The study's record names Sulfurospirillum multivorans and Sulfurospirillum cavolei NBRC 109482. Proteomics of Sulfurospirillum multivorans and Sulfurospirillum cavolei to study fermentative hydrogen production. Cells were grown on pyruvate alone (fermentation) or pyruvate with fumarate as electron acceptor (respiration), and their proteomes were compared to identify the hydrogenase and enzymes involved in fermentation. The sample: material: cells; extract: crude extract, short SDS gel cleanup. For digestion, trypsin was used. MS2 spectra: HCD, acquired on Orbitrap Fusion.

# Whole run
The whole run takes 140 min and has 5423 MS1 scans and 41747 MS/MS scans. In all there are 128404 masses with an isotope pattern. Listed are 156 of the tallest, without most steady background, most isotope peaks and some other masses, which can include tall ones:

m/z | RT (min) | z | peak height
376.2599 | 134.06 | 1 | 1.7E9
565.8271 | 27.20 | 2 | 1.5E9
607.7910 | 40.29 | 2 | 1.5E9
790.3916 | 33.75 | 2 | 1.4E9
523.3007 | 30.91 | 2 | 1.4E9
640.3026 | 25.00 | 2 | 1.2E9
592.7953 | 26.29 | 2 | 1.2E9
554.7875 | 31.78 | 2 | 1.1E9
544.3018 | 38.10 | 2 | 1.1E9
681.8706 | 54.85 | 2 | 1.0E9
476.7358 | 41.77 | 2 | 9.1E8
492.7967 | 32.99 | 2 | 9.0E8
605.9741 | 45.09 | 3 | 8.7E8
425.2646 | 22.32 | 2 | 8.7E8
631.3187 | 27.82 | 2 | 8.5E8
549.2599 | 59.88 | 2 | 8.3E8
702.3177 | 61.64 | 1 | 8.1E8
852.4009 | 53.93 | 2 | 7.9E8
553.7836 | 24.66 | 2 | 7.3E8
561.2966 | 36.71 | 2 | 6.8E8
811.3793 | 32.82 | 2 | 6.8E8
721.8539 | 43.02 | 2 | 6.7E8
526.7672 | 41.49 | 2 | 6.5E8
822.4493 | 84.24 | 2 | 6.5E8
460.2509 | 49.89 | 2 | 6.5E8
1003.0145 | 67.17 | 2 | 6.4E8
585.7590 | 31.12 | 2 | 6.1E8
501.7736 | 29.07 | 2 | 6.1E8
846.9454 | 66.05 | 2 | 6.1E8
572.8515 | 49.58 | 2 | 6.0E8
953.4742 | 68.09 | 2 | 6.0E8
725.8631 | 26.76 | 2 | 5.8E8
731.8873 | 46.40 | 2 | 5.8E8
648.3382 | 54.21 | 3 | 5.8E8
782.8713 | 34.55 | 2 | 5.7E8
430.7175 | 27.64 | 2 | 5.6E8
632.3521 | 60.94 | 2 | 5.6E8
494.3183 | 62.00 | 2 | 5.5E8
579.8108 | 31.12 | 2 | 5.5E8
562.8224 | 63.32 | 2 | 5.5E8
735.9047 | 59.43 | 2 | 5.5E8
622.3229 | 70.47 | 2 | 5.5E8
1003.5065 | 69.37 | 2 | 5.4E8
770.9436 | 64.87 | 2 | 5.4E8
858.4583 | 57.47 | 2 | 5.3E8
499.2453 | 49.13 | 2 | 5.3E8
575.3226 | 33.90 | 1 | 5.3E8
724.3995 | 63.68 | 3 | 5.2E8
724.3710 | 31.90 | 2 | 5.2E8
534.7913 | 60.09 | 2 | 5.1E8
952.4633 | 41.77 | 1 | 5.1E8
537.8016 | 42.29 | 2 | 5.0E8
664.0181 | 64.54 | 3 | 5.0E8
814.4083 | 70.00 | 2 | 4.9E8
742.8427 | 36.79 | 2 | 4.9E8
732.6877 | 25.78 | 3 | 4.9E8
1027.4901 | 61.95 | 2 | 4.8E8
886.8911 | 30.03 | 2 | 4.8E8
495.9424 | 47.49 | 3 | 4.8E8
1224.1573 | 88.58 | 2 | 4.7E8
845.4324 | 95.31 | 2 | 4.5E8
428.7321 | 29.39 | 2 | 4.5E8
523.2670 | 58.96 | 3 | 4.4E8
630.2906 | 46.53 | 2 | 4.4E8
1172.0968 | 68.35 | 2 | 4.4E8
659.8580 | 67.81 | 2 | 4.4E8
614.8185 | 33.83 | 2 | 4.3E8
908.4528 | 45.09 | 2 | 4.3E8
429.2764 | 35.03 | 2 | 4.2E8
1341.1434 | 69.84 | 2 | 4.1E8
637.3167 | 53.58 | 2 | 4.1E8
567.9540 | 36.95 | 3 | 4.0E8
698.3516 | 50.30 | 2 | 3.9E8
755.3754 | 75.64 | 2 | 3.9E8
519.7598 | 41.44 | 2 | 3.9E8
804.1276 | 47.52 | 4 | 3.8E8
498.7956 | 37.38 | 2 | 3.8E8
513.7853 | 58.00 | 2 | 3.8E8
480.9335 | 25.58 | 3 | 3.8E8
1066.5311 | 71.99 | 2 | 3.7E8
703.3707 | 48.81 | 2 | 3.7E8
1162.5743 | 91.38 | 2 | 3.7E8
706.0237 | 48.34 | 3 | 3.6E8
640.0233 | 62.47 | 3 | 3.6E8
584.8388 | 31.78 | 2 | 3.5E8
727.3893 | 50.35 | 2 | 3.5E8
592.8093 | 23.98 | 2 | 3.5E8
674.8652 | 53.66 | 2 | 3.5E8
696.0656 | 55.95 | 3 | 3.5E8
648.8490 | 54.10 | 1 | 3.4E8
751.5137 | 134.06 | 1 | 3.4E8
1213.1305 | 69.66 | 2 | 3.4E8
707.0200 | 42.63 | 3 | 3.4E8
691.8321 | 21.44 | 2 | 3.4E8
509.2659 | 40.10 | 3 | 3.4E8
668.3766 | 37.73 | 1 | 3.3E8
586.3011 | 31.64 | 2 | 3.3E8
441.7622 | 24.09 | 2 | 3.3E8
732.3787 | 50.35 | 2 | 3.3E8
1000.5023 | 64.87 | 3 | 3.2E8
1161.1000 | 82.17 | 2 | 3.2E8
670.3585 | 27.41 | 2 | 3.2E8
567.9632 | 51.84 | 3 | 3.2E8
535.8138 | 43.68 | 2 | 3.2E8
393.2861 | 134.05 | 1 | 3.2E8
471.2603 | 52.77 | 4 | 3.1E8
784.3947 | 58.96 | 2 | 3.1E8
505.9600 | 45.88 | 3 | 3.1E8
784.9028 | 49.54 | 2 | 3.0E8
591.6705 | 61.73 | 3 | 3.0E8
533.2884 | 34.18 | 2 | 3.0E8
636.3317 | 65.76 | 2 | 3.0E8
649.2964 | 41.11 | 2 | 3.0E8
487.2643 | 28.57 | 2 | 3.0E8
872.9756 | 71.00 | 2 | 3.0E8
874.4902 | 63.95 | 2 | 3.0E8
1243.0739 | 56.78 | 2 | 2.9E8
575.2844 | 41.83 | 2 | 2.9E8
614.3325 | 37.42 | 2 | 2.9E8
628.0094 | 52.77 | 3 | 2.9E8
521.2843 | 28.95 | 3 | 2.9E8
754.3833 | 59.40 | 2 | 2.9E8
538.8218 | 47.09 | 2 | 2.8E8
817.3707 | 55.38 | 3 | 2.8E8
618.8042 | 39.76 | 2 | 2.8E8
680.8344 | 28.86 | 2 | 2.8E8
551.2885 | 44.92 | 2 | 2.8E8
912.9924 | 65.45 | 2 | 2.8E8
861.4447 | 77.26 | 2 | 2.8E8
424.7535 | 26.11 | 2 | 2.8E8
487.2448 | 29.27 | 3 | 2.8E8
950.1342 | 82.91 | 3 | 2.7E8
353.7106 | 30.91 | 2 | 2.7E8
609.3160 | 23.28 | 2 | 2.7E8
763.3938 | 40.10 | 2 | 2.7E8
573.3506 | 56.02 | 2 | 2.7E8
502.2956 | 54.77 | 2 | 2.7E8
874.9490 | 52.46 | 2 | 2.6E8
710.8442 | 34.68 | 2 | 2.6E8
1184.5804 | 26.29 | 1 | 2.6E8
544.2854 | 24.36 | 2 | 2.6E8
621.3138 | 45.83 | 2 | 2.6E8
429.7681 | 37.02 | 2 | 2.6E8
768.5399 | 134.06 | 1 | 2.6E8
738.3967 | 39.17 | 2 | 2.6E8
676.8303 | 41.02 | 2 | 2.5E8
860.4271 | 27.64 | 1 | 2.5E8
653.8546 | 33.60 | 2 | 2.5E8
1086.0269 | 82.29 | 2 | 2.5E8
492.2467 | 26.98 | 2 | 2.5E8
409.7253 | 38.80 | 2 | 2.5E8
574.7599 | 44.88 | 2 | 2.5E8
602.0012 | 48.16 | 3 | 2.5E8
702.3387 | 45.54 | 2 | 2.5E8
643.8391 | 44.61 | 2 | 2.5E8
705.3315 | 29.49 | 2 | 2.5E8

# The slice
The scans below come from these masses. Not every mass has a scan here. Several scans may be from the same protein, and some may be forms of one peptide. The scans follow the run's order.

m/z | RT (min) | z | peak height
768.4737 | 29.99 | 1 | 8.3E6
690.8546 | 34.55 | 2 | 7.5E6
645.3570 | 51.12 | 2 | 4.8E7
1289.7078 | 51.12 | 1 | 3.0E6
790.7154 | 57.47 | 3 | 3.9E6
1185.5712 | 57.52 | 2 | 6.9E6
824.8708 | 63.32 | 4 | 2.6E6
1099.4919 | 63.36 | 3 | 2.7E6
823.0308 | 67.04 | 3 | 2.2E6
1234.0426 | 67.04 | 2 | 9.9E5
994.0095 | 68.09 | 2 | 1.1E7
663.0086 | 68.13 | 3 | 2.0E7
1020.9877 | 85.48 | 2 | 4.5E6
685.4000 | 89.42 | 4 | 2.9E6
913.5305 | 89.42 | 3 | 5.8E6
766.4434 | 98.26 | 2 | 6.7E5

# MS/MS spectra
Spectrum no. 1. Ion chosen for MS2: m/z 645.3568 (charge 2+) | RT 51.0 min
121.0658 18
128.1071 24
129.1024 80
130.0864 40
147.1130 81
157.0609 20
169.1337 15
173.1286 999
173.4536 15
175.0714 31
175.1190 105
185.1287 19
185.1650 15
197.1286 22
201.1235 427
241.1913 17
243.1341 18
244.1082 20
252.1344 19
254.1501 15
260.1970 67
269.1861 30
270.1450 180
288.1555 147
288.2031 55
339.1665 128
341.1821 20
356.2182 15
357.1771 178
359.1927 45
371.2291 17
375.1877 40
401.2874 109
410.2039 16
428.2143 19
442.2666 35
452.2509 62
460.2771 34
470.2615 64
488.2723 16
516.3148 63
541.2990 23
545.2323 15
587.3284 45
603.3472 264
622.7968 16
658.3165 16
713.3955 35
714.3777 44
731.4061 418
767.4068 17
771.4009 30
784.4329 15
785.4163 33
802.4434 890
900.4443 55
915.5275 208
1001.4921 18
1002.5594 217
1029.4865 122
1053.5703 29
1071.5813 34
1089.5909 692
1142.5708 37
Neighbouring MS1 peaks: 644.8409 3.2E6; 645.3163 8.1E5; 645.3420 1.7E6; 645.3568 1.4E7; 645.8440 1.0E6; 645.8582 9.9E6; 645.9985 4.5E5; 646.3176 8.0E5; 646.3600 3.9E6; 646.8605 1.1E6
Best candidate: SISSLAQSDILR
Match confidence: 0.99
From: Highly acidic protein (SMUL_0566, A0AA86AJJ5)
Peak annotations: a(2)+ at 173.13, y(7)+ at 802.44, y(10)+ at 1089.59, b(2)+ at 201.12, y(6)+ at 731.41, y(5)+ at 603.35, y(9)+ at 1002.56, y(8)+ at 915.53, b(3)-H2O+ at 270.15, b(4)-H2O+ at 357.18, b(3)+ at 288.16, y(3)+ at 401.29, y(1)+ at 175.12, b(5)-H2O+ at 470.26, y(4)+ at 516.31, y(2)+ at 288.20, SSLA internal at 359.19, y(6)-NH3+ at 714.38, b(4)+ at 375.19, y(6)-H2O+ at 713.40, y(10)-H2O+ at 1071.58, a(5)+ at 460.28, y(7)-NH3+ at 785.42, SS internal at 175.07, b(6)-H2O+ at 541.30, SS-H2O internal at 157.06, LA internal at 185.13, b(5)+ at 488.27, y(7)-H2O+ at 784.43
Probably co-isolated: DASRDLLEELK, 2+, precursor 644.84. Ions: y(1)+ at 147.11, y(2)+ at 260.20, b(5)+ at 545.23, b(6)+ at 658.32, b(7)+ at 771.40, b(8)+ at 900.44, b(9)+ at 1029.49, b(10)+ at 1142.57

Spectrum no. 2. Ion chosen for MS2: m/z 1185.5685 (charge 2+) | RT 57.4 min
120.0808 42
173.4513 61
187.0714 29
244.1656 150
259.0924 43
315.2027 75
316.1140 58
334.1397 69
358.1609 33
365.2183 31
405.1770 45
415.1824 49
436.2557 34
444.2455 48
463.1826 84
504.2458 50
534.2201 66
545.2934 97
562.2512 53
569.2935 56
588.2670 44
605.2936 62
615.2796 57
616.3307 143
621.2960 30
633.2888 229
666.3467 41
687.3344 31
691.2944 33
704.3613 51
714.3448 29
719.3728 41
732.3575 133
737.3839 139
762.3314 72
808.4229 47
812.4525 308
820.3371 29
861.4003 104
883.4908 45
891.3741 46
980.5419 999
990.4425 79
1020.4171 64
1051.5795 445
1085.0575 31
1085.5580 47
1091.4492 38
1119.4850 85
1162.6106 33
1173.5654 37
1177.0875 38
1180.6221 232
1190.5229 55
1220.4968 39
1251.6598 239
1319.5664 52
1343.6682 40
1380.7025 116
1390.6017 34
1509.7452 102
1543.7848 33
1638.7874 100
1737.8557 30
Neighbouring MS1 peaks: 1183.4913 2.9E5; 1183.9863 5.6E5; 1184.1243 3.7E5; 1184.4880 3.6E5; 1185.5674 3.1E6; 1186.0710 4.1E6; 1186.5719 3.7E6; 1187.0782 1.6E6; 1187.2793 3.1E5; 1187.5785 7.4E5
Best candidate: VAFGEEVEEEAEAPAPVATEAPK
Match confidence: 0.99
From: Highly acidic protein (SMUL_0566, A0AA86AJJ5)
Peak annotations: y(10)+ at 980.54, y(11)+ at 1051.58, y(8)+ at 812.45, y(13)+ at 1251.66, y(12)+ at 1180.62, b(6)+ at 633.29, y(2)+ at 244.17, y(6)+ at 616.33, b(7)+ at 732.36, y(14)+ at 1380.70, b(8)+ at 861.40, y(15)+ at 1509.75, y(16)+ at 1638.79, y(5)+ at 545.29, b(10)+ at 1119.49, FGEE internal at 463.18, b(9)+ at 990.44, y(3)+ at 315.20, FGE internal at 334.14, a(6)+ at 605.29, GEE internal at 316.11, b(6)-H2O+ at 615.28, PVATEA internal at 569.29, b(11)+ at 1190.52, b(12)+ at 1319.57, a(7)+ at 704.36, b(5)+ at 504.25, GEEV internal at 415.18, y(4)+ at 444.25, y(9)+ at 883.49, AFGE internal at 405.18, EE internal at 259.09, F immonium at 120.08, PAPVA internal at 436.26, b(13)+ at 1390.60, EEV internal at 358.16, y(12)-H2O+ at 1162.61, PAPV internal at 365.22, y(17)+ at 1737.86, b(7)-H2O+ at 714.34, GE internal at 187.07
Probably co-isolated: NSPSAIAWSLGITQHSVGSSNTR, 2+, precursor 1185.60. Ions: y(6)+ at 621.30, y(11)+ at 1173.57, y(13)+ at 1343.67, y(15)+ at 1543.78

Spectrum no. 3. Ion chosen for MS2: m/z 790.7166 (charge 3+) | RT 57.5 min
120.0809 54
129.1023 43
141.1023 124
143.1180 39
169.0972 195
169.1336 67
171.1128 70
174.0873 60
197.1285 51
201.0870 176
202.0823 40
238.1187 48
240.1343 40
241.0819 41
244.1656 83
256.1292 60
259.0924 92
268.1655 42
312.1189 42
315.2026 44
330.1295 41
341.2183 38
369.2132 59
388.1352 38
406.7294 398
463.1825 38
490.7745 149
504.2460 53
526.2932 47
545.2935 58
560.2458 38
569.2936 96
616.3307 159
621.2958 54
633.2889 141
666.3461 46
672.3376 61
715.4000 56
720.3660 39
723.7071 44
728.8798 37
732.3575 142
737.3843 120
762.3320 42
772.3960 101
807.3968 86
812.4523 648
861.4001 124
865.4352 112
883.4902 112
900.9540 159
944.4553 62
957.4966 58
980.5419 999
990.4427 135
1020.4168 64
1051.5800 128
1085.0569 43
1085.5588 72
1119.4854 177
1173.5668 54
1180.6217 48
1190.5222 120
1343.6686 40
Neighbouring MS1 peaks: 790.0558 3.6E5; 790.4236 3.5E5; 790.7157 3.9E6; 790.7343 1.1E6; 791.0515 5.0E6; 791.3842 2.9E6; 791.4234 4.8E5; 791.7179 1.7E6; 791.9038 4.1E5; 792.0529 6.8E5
The same neutral mass as scan 2, in a different charge state and at about the same time. Recurring here: that scan's y(3)+, y(5)+, y(6)+, y(8)+, y(9)+, y(10)+, y(11)+ and y(12)+.
Best candidate: VAFGEEVEEEAEAPAPVATEAPK
Match confidence: 0.99
From: Highly acidic protein (SMUL_0566, A0AA86AJJ5)
Peak annotations: y(10)+ at 980.54, y(8)+ at 812.45, y(8)++ at 406.73, AP internal at 169.10, b(10)+ at 1119.49, EA internal at 201.09, y(6)+ at 616.33, y(10)++ at 490.77, b(7)+ at 732.36, b(6)+ at 633.29, b(9)+ at 990.44, y(11)+ at 1051.58, b(8)+ at 861.40, AP-CO internal at 141.10, b(11)+ at 1190.52, y(9)+ at 883.49, PVATEA internal at 569.29, EE internal at 259.09, y(2)+ at 244.17, b(2)+ at 171.11, PV-CO internal at 169.13, PVAT internal at 369.21, y(5)+ at 545.29, y(7)+ at 715.40, F immonium at 120.08, b(5)+ at 504.25, PV internal at 197.13, y(12)+ at 1180.62, y(11)++ at 526.29, y(3)+ at 315.20, y(1)-H2O+ at 129.10, EEA-H2O internal at 312.12, APV internal at 268.17, EE-H2O internal at 241.08, EEA internal at 330.13, APA internal at 240.13, a(2)+ at 143.12, EEE internal at 388.14, FGEE internal at 463.18

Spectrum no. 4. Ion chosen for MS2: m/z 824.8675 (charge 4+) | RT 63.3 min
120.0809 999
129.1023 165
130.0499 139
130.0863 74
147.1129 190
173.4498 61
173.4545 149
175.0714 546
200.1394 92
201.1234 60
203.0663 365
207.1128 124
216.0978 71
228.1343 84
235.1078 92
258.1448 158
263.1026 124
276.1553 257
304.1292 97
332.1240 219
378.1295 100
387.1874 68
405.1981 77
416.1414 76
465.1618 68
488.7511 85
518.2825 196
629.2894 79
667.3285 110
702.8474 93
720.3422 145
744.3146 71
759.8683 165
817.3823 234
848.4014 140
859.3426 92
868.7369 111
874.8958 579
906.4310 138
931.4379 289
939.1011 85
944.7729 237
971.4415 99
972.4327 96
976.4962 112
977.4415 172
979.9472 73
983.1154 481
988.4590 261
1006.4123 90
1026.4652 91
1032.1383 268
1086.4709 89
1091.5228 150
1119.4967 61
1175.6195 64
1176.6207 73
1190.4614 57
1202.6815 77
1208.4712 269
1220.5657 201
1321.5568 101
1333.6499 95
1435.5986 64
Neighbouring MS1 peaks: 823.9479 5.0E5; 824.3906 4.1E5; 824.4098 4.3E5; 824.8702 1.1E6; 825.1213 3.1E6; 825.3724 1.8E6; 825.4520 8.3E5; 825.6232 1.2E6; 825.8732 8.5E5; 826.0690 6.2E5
Best candidate: DSFDDLERDDLNLDDNALEDKQSDLEEK
Match confidence: 0.99
From: Highly acidic protein (SMUL_0566, A0AA86AJJ5)
Peak annotations: F immonium at 120.08, y(15)++ at 874.90, a(2)+ at 175.07, y(25)+++ at 983.12, b(2)+ at 203.07, y(16)++ at 931.44, b(10)+ at 1208.47, y(26)+++ at 1032.14, y(17)++ at 988.46, y(2)+ at 276.16, y(24)+++ at 944.77, y(14)++ at 817.38, b(3)-H2O+ at 332.12, y(10)+ at 1220.57, y(4)+ at 518.28, y(1)+ at 147.11, y(13)++ at 759.87, y(1)-H2O+ at 129.10, y(2)-H2O+ at 258.14, y(9)+ at 1091.52, y(6)+ at 720.34, y(7)+ at 848.40, y(23)+++ at 906.43, FD internal at 263.10, SF-CO internal at 207.11, y(8)+ at 976.50, y(22)+++ at 868.74, y(11)++ at 667.33, b(11)+ at 1321.56, FDD internal at 378.13, y(11)+ at 1333.65, y(12)++ at 702.85, SF internal at 235.11, LN-CO internal at 200.14, y(8)++ at 488.75, LN internal at 228.13, y(3)+ at 405.20, DDNA internal at 416.14, y(1)-NH3+ at 130.09, y(17)-NH3++ at 979.95, QS internal at 216.10, b(4)+ at 465.16, y(3)-H2O+ at 387.19, b(12)+ at 1435.60, b(10)-H2O+ at 1190.46

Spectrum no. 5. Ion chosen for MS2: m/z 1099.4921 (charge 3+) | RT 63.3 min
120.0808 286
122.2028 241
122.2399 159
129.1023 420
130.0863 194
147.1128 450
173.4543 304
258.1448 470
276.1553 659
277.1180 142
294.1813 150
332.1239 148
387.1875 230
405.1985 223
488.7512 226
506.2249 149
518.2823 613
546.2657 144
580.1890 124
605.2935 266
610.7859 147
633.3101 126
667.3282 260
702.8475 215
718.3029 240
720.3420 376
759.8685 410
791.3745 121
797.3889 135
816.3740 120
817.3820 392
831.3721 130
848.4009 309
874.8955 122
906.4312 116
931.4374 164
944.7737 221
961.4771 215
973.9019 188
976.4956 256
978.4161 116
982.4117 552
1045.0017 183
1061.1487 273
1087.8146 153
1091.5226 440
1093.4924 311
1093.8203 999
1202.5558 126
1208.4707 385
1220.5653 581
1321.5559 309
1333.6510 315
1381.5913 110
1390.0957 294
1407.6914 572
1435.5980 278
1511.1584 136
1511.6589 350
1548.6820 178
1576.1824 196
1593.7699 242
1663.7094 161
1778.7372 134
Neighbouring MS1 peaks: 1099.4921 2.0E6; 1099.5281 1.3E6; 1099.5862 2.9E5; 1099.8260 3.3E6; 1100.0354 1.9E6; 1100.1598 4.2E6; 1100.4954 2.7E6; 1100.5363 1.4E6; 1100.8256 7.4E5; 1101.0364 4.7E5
Same neutral mass as scan 4, at another charge and at about the same time. Shared peaks include scan 4's y(10)+, y(11)+, y(11)++, y(12)++, y(13)++, y(14)++, y(15)++ and y(16)++.
Best candidate: DSFDDLERDDLNLDDNALEDKQSDLEEK
Match confidence: 0.99
From: Highly acidic protein (SMUL_0566, A0AA86AJJ5)
Peak annotations: p-NH3+++ at 1093.82, y(2)+ at 276.16, y(4)+ at 518.28, y(10)+ at 1220.57, b(17)++ at 982.41, y(2)-H2O+ at 258.14, y(1)+ at 147.11, y(9)+ at 1091.52, y(1)-H2O+ at 129.10, y(13)++ at 759.87, y(14)++ at 817.38, b(10)+ at 1208.47, y(6)+ at 720.34, b(26)++ M+1 at 1511.66, y(11)+ at 1333.65, p-H2O+++ at 1093.49, b(11)+ at 1321.56, y(7)+ at 848.40, b(24)++ at 1390.10, F immonium at 120.08, b(12)+ at 1435.60, y(27)+++ at 1061.15, y(11)++ at 667.33, y(8)+ at 976.50, b(12)++ at 718.30, y(3)-H2O+ at 387.19, y(8)++ at 488.75, y(3)+ at 405.20, y(12)++ at 702.85, y(1)-NH3+ at 130.09, b(17)-NH3++ at 973.90, y(18)++ at 1045.00, b(13)+ at 1548.68, y(16)++ at 931.44, b(14)+ at 1663.71, b(3)-H2O+ at 332.12, y(10)++ at 610.79, y(9)++ at 546.27, b(26)++ at 1511.16, b(15)+ at 1778.74, y(7)-NH3+ at 831.37, y(5)+ at 633.31, y(10)-H2O+ at 1202.56, b(5)+ at 580.19, y(15)++ at 874.90, b(8)+ at 978.42, b(24)-NH3++ at 1381.59
Probably co-isolated: FETQVWPDEARPTAFEFK, 2+, precursor 1099.53. Ions: b(2)+ at 277.12, y(2)+ at 294.18, b(4)+ at 506.22, b(5)+ at 605.29, b(6)+ at 791.37, y(12)+ at 1407.69, y(13)+ at 1593.77

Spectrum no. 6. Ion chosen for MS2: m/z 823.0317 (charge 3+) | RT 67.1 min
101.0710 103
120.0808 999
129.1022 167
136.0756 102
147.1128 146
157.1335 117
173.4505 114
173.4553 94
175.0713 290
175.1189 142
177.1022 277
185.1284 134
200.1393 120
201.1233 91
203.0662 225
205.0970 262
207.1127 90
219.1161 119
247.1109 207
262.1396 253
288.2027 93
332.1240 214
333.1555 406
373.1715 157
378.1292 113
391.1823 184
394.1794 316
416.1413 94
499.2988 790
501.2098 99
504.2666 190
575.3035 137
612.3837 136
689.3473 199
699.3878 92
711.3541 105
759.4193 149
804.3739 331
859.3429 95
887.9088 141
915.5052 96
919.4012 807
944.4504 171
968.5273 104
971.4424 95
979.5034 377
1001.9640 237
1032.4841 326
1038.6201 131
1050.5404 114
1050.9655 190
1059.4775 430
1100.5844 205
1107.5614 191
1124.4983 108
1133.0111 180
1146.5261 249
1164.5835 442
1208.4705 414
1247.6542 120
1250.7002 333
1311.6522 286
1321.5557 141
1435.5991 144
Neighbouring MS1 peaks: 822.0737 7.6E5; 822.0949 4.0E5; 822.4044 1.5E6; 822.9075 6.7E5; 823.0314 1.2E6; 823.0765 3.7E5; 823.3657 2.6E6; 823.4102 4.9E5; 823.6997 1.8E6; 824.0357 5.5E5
Compared with scan 4, the neutral mass is about 829.37 Da lighter. Shared peaks include scan 4's b(2)+, b(10)+, b(11)+, b(12)+ and y(1)+.
Best candidate: DSFDDLERDDLNLDDNALEDK
Match confidence: 0.99
From: Highly acidic protein (SMUL_0566, A0AA86AJJ5)
Peak annotations: F immonium at 120.08, y(8)+ at 919.40, y(18)++ at 1059.48, b(10)+ at 1208.47, y(7)+ at 804.37, y(9)+ at 1032.48, y(7)-NH3++ at 394.18, a(2)+ at 175.07, y(2)+ at 262.14, y(10)+ at 1146.53, y(17)++ at 1001.96, b(2)+ at 203.07, b(3)-H2O+ at 332.12, y(6)+ at 689.35, y(18)-NH3++ at 1050.97, y(4)+ at 504.27, y(3)+ at 391.18, y(19)++ at 1133.01, y(16)++ at 944.45, y(1)-H2O+ at 129.10, y(3)-H2O+ at 373.17, y(1)+ at 147.11, b(12)+ at 1435.60, b(11)+ at 1321.56, y(15)++ at 887.91, y(5)+ at 575.30, AL internal at 185.13, AL-CO internal at 157.13, FDD internal at 378.13, y(19)-NH3++ at 1124.50, DDNA internal at 416.14

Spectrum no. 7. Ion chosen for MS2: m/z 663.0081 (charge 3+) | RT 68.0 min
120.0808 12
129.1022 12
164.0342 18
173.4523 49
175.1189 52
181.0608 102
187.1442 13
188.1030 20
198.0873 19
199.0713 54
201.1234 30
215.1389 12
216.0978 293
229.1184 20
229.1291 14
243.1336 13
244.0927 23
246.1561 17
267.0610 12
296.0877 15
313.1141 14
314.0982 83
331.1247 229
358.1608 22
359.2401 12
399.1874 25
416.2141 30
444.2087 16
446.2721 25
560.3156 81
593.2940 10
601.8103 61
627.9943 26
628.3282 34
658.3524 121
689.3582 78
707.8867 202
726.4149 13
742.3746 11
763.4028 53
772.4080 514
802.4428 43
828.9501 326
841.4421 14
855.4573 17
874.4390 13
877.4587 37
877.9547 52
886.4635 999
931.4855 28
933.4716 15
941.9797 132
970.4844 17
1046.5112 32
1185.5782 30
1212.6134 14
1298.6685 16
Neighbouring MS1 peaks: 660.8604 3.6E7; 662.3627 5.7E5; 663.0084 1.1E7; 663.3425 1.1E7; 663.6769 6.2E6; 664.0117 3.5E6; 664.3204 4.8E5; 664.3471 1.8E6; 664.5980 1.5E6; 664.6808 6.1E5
Best candidate: SQDIEVIRDEIENSIAR
Match confidence: 0.99
From: Highly acidic protein (SMUL_0566, A0AA86AJJ5)
Peak annotations: y(15)++ at 886.46, y(13)++ at 772.41, y(14)++ at 828.95, b(2)+ at 216.10, b(3)+ at 331.12, y(12)++ at 707.89, y(16)-NH3++ at 941.98, y(11)++ at 658.35, b(3)-NH3+ at 314.10, y(5)+ at 560.32, y(6)+ at 689.36, y(10)++ at 601.81, b(2)-NH3+ at 199.07, y(13)-H2O++ at 763.40, y(15)-NH3++ at 877.95, y(1)+ at 175.12, y(7)+ at 802.44, y(15)-H2O++ at 877.46, y(9)+ at 1046.51, SI internal at 201.12, b(10)+ at 1185.58, a(4)+ at 416.21, y(8)+ at 931.49, y(4)+ at 446.27, QD internal at 244.09, DIE internal at 358.16, a(2)+ at 188.10, DI internal at 229.12, b(2)-H2O+ at 198.09, y(2)+ at 246.16, b(11)+ at 1298.67, b(4)+ at 444.21, y(2)-NH3+ at 229.13, b(3)-H2O+ at 313.11, IE internal at 243.13, IE-CO internal at 215.14, y(3)+ at 359.24, b(10)++ at 593.29

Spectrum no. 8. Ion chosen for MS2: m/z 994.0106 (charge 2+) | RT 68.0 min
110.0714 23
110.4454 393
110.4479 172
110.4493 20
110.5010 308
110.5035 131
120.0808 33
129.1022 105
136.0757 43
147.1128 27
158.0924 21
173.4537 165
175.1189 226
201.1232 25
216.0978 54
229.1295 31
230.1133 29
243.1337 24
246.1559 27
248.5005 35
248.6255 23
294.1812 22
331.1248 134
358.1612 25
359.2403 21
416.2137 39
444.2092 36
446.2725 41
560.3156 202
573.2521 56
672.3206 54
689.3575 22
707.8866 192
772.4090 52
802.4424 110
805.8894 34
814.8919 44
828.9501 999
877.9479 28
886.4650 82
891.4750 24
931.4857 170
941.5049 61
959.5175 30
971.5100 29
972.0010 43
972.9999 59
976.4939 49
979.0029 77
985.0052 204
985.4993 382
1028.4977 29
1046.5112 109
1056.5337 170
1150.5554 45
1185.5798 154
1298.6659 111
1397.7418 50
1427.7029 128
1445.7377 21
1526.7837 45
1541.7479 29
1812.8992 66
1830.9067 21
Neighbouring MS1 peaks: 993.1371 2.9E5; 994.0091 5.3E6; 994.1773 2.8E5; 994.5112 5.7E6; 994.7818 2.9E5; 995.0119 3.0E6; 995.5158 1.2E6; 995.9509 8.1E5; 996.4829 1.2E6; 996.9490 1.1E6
The same neutral mass as scan 7, in a different charge state and at about the same time. The peaks in common include scan 7's y(6)+, y(7)+, y(8)+, y(9)+, y(12)++, y(13)++, y(14)++ and y(15)++.
Best candidate: SQDIEVIRDEIENSIAR
Match confidence: 0.99
From: Highly acidic protein (SMUL_0566, A0AA86AJJ5)
Peak annotations: y(14)++ at 828.95, p-NH3++ at 985.50, y(1)+ at 175.12, p-H2O++ at 985.01, y(5)+ at 560.32, y(12)++ at 707.89, y(8)+ at 931.49, b(9)+ at 1056.53, b(10)+ at 1185.58, b(3)+ at 331.12, b(12)+ at 1427.70, b(11)+ at 1298.67, y(7)+ at 802.44, y(9)+ at 1046.51, y(15)++ at 886.47, b(16)+ at 1812.90, b(8)+ at 941.50, b(5)+ at 573.25, b(6)+ at 672.32, b(2)+ at 216.10, y(13)++ at 772.41, y(12)-NH3+ at 1397.74, y(13)-NH3+ at 1526.78, b(14)++ at 814.89, y(4)+ at 446.27, a(4)+ at 416.21, b(4)+ at 444.21, b(14)-H2O++ at 805.89, y(2)-NH3+ at 229.13, b(13)+ at 1541.75, y(9)-H2O+ at 1028.50, y(15)-NH3++ at 877.95, y(2)+ at 246.16, DIE internal at 358.16, SI internal at 201.12, IE internal at 243.13, y(6)+ at 689.36, y(1)-NH3+ at 158.09, y(3)+ at 359.24

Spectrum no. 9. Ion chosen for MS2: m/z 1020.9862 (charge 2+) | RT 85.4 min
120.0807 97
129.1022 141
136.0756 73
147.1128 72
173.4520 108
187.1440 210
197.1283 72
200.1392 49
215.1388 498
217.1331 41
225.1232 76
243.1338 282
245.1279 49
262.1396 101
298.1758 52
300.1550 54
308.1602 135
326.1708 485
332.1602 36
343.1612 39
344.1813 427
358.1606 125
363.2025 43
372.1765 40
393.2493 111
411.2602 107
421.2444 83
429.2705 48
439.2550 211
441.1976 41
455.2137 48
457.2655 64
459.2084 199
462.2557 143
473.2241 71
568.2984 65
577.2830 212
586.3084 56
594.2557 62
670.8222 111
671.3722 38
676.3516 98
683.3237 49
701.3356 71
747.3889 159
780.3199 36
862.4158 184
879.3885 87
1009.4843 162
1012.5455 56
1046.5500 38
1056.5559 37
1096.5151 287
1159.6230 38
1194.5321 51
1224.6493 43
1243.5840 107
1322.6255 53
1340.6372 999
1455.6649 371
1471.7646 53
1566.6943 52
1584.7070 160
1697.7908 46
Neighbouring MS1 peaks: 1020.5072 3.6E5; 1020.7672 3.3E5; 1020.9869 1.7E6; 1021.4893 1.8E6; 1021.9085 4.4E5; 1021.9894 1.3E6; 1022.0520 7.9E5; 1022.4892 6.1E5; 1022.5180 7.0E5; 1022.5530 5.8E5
Best candidate: ELTLEDPFSFDAVDSLDK
Match confidence: 0.99
From: Highly acidic protein (SMUL_0566, A0AA86AJJ5)
Peak annotations: y(12)+ at 1340.64, a(2)+ at 215.14, b(3)-H2O+ at 326.17, b(3)+ at 344.18, y(13)+ at 1455.66, y(10)+ at 1096.52, b(2)+ at 243.13, y(5)+ at 577.28, b(4)-H2O+ at 439.26, TLED internal at 459.21, y(8)+ at 862.42, y(9)+ at 1009.48, y(14)+ at 1584.71, y(7)+ at 747.39, y(4)+ at 462.26, y(1)-H2O+ at 129.10, LED internal at 358.16, y(12)++ at 670.82, y(11)+ at 1243.58, y(2)+ at 262.14, y(6)+ at 676.35, F immonium at 120.08, b(2)-H2O+ at 225.12, y(1)+ at 147.11, b(6)+ at 701.34, b(5)-H2O+ at 568.30, b(4)+ at 457.27, PFSFD internal at 594.26, b(5)+ at 586.31, y(12)-H2O+ at 1322.63, y(14)-H2O+ at 1566.69, b(6)-H2O+ at 683.32, PF internal at 245.13, a(4)+ at 429.27, LEDP internal at 455.21, y(15)+ at 1697.79, PF-CO internal at 217.13, PFS internal at 332.16

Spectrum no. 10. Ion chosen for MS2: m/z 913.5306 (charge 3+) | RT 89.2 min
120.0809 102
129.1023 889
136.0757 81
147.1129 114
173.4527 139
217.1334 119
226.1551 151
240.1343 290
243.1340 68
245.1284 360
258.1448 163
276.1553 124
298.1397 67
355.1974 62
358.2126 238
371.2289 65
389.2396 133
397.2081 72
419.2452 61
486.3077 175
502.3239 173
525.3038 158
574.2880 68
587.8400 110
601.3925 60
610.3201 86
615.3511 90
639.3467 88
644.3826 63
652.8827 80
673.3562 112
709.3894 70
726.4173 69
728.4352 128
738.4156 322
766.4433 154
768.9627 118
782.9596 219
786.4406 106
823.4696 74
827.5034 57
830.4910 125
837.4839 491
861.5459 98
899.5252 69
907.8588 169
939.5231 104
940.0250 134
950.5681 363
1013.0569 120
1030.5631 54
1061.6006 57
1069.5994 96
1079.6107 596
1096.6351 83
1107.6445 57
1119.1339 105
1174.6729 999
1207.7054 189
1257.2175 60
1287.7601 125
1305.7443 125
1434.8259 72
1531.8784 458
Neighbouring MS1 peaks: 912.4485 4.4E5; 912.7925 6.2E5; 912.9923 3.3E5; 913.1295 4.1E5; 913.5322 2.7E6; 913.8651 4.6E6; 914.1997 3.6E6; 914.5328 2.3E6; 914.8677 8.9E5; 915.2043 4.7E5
Best candidate: KPEAVNVVLEKPFLPTDFLVLLEK
Match confidence: 0.99
From: Highly acidic protein (SMUL_0566, A0AA86AJJ5)
Peak annotations: y(10)+ at 1174.67, y(1)-H2O+ at 129.10, b(10)+ at 1079.61, b(8)+ at 837.48, y(13)+ at 1531.88, b(9)+ at 950.57, PF internal at 245.13, b(7)+ at 738.42, PFL internal at 358.21, b(14)++ at 782.96, b(11)+ at 1207.71, KPFL internal at 486.31, y(4)+ at 502.32, p-NH3+++ at 907.86, y(2)-H2O+ at 258.14, b(5)+ at 525.30, y(13)++ at 766.44, b(2)+ at 226.16, b(17)++ M+1 at 940.03, y(3)+ at 389.24, y(11)+ at 1287.76, y(14)++ at 830.49, y(23)++ at 1305.74, y(2)+ at 276.16, b(18)++ at 1013.06, PF-CO internal at 217.13, y(1)+ at 147.11, PTDFLV internal at 673.36, y(10)++ at 587.84, b(20)++ at 1119.13, b(17)++ at 939.52, F immonium at 120.08, y(7)+ at 861.55, b(19)++ at 1069.60, b(6)+ at 639.35, PEAVNV internal at 610.32, b(12)++ at 652.88, y(12)+ at 1434.83, PEAV internal at 397.21, b(13)++ at 726.42, PTDFL internal at 574.29, LE internal at 243.13, PEA internal at 298.14, y(3)-H2O+ at 371.23, y(11)++ at 644.38, b(3)+ at 355.20, b(8)++ at 419.25, y(22)++ at 1257.22, y(5)+ at 601.39, y(19)++ at 1107.64, b(10)-H2O+ at 1061.60

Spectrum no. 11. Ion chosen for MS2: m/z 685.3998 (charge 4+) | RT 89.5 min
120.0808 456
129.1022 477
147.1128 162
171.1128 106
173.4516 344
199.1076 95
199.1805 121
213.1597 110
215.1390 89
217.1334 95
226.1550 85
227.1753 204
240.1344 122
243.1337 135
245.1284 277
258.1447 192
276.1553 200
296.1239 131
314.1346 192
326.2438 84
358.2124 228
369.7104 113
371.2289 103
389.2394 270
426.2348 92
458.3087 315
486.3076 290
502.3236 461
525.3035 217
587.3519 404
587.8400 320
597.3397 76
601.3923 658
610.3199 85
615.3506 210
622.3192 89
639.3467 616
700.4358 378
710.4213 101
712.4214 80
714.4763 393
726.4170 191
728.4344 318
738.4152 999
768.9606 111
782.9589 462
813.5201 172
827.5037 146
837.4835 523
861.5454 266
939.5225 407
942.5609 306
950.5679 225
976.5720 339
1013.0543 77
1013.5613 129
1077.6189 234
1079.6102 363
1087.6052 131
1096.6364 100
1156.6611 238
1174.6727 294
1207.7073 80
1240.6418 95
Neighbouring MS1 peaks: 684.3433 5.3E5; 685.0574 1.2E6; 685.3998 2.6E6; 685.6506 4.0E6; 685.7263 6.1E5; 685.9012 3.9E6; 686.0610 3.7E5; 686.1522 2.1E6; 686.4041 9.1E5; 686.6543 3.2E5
The same neutral mass as scan 10, at another charge and at about the same time. Recurring here: scan 10's y(1)+, y(2)+, y(3)+, y(4)+, y(5)+, y(7)+, y(10)+ and y(10)++.
Best candidate: KPEAVNVVLEKPFLPTDFLVLLEK
Match confidence: 0.99
From: Highly acidic protein (SMUL_0566, A0AA86AJJ5)
Peak annotations: b(7)+ at 738.42, y(5)+ at 601.39, b(6)+ at 639.35, b(8)+ at 837.48, y(1)-H2O+ at 129.10, b(14)++ at 782.96, y(4)+ at 502.32, F immonium at 120.08, b(17)++ at 939.52, y(6)+ at 714.48, b(10)+ at 1079.61, y(8)+ at 976.57, y(10)++ at 587.84, y(10)+ at 1174.67, KPFL internal at 486.31, PF internal at 245.13, y(3)+ at 389.24, y(7)+ at 861.55, y(10)-H2O+ at 1156.66, y(9)+ at 1077.62, PFL internal at 358.21, b(9)+ at 950.57, b(5)+ at 525.30, y(2)+ at 276.16, y(2)-H2O+ at 258.14, PTD internal at 314.13, b(13)++ at 726.42, y(1)+ at 147.11, LE internal at 243.13, PTD-H2O internal at 296.12, b(18)++ M+1 at 1013.56, b(7)++ at 369.71, VL internal at 213.16, AV internal at 171.11, y(3)-H2O+ at 371.23, a(7)+ at 710.42, PT internal at 199.11, PF-CO internal at 217.13, b(4)+ at 426.23, LE-CO internal at 215.14, b(6)-NH3+ at 622.32, b(2)+ at 226.16, PEAVNV internal at 610.32, LVL internal at 326.24, b(11)+ at 1207.71, b(18)++ at 1013.05
Probably co-isolated: ILATVGPASDSVEILEGLIR, 3+, precursor 685.06. Ions: b(2)+ at 227.18, y(4)+ at 458.31, y(5)+ at 587.35, y(6)+ at 700.44, y(7)+ at 813.52, y(8)+ at 942.56, b(13)+ at 1240.64

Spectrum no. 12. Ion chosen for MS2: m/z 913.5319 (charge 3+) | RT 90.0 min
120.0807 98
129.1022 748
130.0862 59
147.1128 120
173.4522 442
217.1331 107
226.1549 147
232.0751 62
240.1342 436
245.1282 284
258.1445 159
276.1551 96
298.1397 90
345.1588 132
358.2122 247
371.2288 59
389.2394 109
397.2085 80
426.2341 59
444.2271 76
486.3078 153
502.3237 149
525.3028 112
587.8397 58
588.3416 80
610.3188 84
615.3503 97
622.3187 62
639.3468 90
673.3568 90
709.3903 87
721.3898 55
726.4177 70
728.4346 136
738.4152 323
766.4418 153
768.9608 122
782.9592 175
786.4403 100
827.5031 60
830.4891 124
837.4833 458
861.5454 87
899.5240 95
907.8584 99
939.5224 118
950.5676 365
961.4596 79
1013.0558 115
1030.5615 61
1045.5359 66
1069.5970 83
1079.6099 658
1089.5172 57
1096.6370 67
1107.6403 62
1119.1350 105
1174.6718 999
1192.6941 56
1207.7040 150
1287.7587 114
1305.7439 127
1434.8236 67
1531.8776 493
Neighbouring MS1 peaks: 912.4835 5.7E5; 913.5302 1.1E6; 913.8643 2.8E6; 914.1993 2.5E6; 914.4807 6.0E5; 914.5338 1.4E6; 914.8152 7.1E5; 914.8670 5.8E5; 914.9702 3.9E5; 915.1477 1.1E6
Same neutral mass as scan 11, in a different charge state. The peaks in common include that scan's b(18)++, y(1)+, y(2)+, y(3)+, y(4)+, y(7)+, y(10)+ and y(10)++.
Best candidate: KPEAVNVVLEKPFLPTDFLVLLEK
Match confidence: 0.99
From: Highly acidic protein (SMUL_0566, A0AA86AJJ5)
Peak annotations: y(10)+ at 1174.67, y(1)-H2O+ at 129.10, b(10)+ at 1079.61, y(13)+ at 1531.88, b(8)+ at 837.48, b(9)+ at 950.57, b(7)+ at 738.42, PF internal at 245.13, PFL internal at 358.21, b(14)++ at 782.96, y(2)-H2O+ at 258.14, y(13)++ at 766.44, KPFL internal at 486.31, b(11)+ at 1207.70, y(4)+ at 502.32, b(2)+ at 226.15, y(23)++ at 1305.74, y(14)++ at 830.49, y(1)+ at 147.11, b(17)++ at 939.52, b(18)++ at 1013.06, y(11)+ at 1287.76, b(5)+ at 525.30, y(3)+ at 389.24, PF-CO internal at 217.13, b(20)++ at 1119.14, p-NH3+++ at 907.86, F immonium at 120.08, y(2)+ at 276.16, PTDFLV internal at 673.36, b(6)+ at 639.35, PEA internal at 298.14, y(7)+ at 861.55, PEAVNV internal at 610.32, b(19)++ at 1069.60, y(10)++ M+1 at 588.34, PEAV internal at 397.21, b(13)++ at 726.42, y(12)+ at 1434.82, b(6)-NH3+ at 622.32, y(19)++ at 1107.64, y(3)-H2O+ at 371.23, b(4)+ at 426.23, y(1)-NH3+ at 130.09, y(10)++ at 587.84, y(21)++ at 1192.69, b(7)-NH3+ at 721.39

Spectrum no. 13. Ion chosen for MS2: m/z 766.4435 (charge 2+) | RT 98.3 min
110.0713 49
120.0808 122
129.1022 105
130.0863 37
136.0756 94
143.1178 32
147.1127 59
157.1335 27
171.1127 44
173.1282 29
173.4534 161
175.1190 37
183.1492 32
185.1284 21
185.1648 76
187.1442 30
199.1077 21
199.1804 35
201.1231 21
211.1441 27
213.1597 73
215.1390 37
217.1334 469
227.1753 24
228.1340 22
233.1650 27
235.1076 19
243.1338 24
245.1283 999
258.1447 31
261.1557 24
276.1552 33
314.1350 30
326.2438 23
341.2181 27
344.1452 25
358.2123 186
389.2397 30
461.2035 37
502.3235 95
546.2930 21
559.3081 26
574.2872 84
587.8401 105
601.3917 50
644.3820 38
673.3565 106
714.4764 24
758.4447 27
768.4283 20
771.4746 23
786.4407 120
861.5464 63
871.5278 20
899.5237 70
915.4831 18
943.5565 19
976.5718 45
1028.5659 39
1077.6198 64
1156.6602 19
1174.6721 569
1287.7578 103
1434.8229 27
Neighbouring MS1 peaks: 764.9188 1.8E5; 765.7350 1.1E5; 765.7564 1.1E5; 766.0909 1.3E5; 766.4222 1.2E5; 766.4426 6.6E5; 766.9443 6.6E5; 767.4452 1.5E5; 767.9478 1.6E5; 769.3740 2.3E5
Compared with scan 10, the neutral mass is about 1206.70 Da lighter. The peaks in common include scan 10's y(4)+, y(5)+, y(7)+, y(10)+, y(10)++, y(11)+, y(11)++ and y(12)+.
Best candidate: PFLPTDFLVLLEK
Match confidence: 0.99
From: Highly acidic protein (SMUL_0566, A0AA86AJJ5)
Peak annotations: b(2)+ at 245.13, y(10)+ at 1174.67, a(2)+ at 217.13, b(3)+ at 358.21, F immonium at 120.08, PTDFLV internal at 673.36, y(1)-H2O+ at 129.10, y(10)++ at 587.84, y(11)+ at 1287.76, y(4)+ at 502.32, PTDFL internal at 574.29, LV-CO internal at 185.16, LV internal at 213.16, y(9)+ at 1077.62, y(7)+ at 861.55, y(1)+ at 147.11, y(5)+ at 601.39, y(8)+ at 976.57, PT-CO internal at 171.11, y(11)++ at 644.38, LE-CO internal at 215.14, PTDF internal at 461.20, y(1)-NH3+ at 130.09, LL-CO internal at 199.18, y(2)+ at 276.16, LP-CO internal at 183.15, y(2)-H2O+ at 258.14, PTD internal at 314.14, y(3)+ at 389.24, LP internal at 211.14, y(12)+ at 1434.82, LE internal at 243.13, LL internal at 227.18, y(6)+ at 714.48, LVL internal at 326.24, PT internal at 199.11, y(10)-H2O+ at 1156.66

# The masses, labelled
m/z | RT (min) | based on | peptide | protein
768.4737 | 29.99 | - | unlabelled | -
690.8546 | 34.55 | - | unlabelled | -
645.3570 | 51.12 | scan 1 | SISSLAQSDILR | Highly acidic protein (A0AA86AJJ5)
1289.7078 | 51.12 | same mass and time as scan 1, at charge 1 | SISSLAQSDILR | Highly acidic protein (A0AA86AJJ5)
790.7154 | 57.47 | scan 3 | VAFGEEVEEEAEAPAPVATEAPK | Highly acidic protein (A0AA86AJJ5)
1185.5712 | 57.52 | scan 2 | VAFGEEVEEEAEAPAPVATEAPK | Highly acidic protein (A0AA86AJJ5)
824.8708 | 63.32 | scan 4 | DSFDDLERDDLNLDDNALEDKQSDLEEK | Highly acidic protein (A0AA86AJJ5)
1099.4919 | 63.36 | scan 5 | DSFDDLERDDLNLDDNALEDKQSDLEEK | Highly acidic protein (A0AA86AJJ5)
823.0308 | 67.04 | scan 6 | DSFDDLERDDLNLDDNALEDK | Highly acidic protein (A0AA86AJJ5)
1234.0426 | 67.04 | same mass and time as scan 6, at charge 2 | DSFDDLERDDLNLDDNALEDK | Highly acidic protein (A0AA86AJJ5)
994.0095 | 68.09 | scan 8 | SQDIEVIRDEIENSIAR | Highly acidic protein (A0AA86AJJ5)
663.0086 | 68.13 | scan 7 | SQDIEVIRDEIENSIAR | Highly acidic protein (A0AA86AJJ5)
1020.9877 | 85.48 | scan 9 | ELTLEDPFSFDAVDSLDK | Highly acidic protein (A0AA86AJJ5)
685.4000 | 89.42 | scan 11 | KPEAVNVVLEKPFLPTDFLVLLEK | Highly acidic protein (A0AA86AJJ5)
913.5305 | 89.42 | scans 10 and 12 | KPEAVNVVLEKPFLPTDFLVLLEK | Highly acidic protein (A0AA86AJJ5)
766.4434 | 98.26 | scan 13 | PFLPTDFLVLLEK | Highly acidic protein (A0AA86AJJ5)

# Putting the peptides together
- Scans 1, 2, 3, 4, 5, 6, 7, 8, 9, 10, 11, 12 and 13: 8 peptides of Highly acidic protein (SMUL_0566, A0AA86AJJ5). These scans cover residues 78-101, 166-211 and 401-452 of its 469 residues.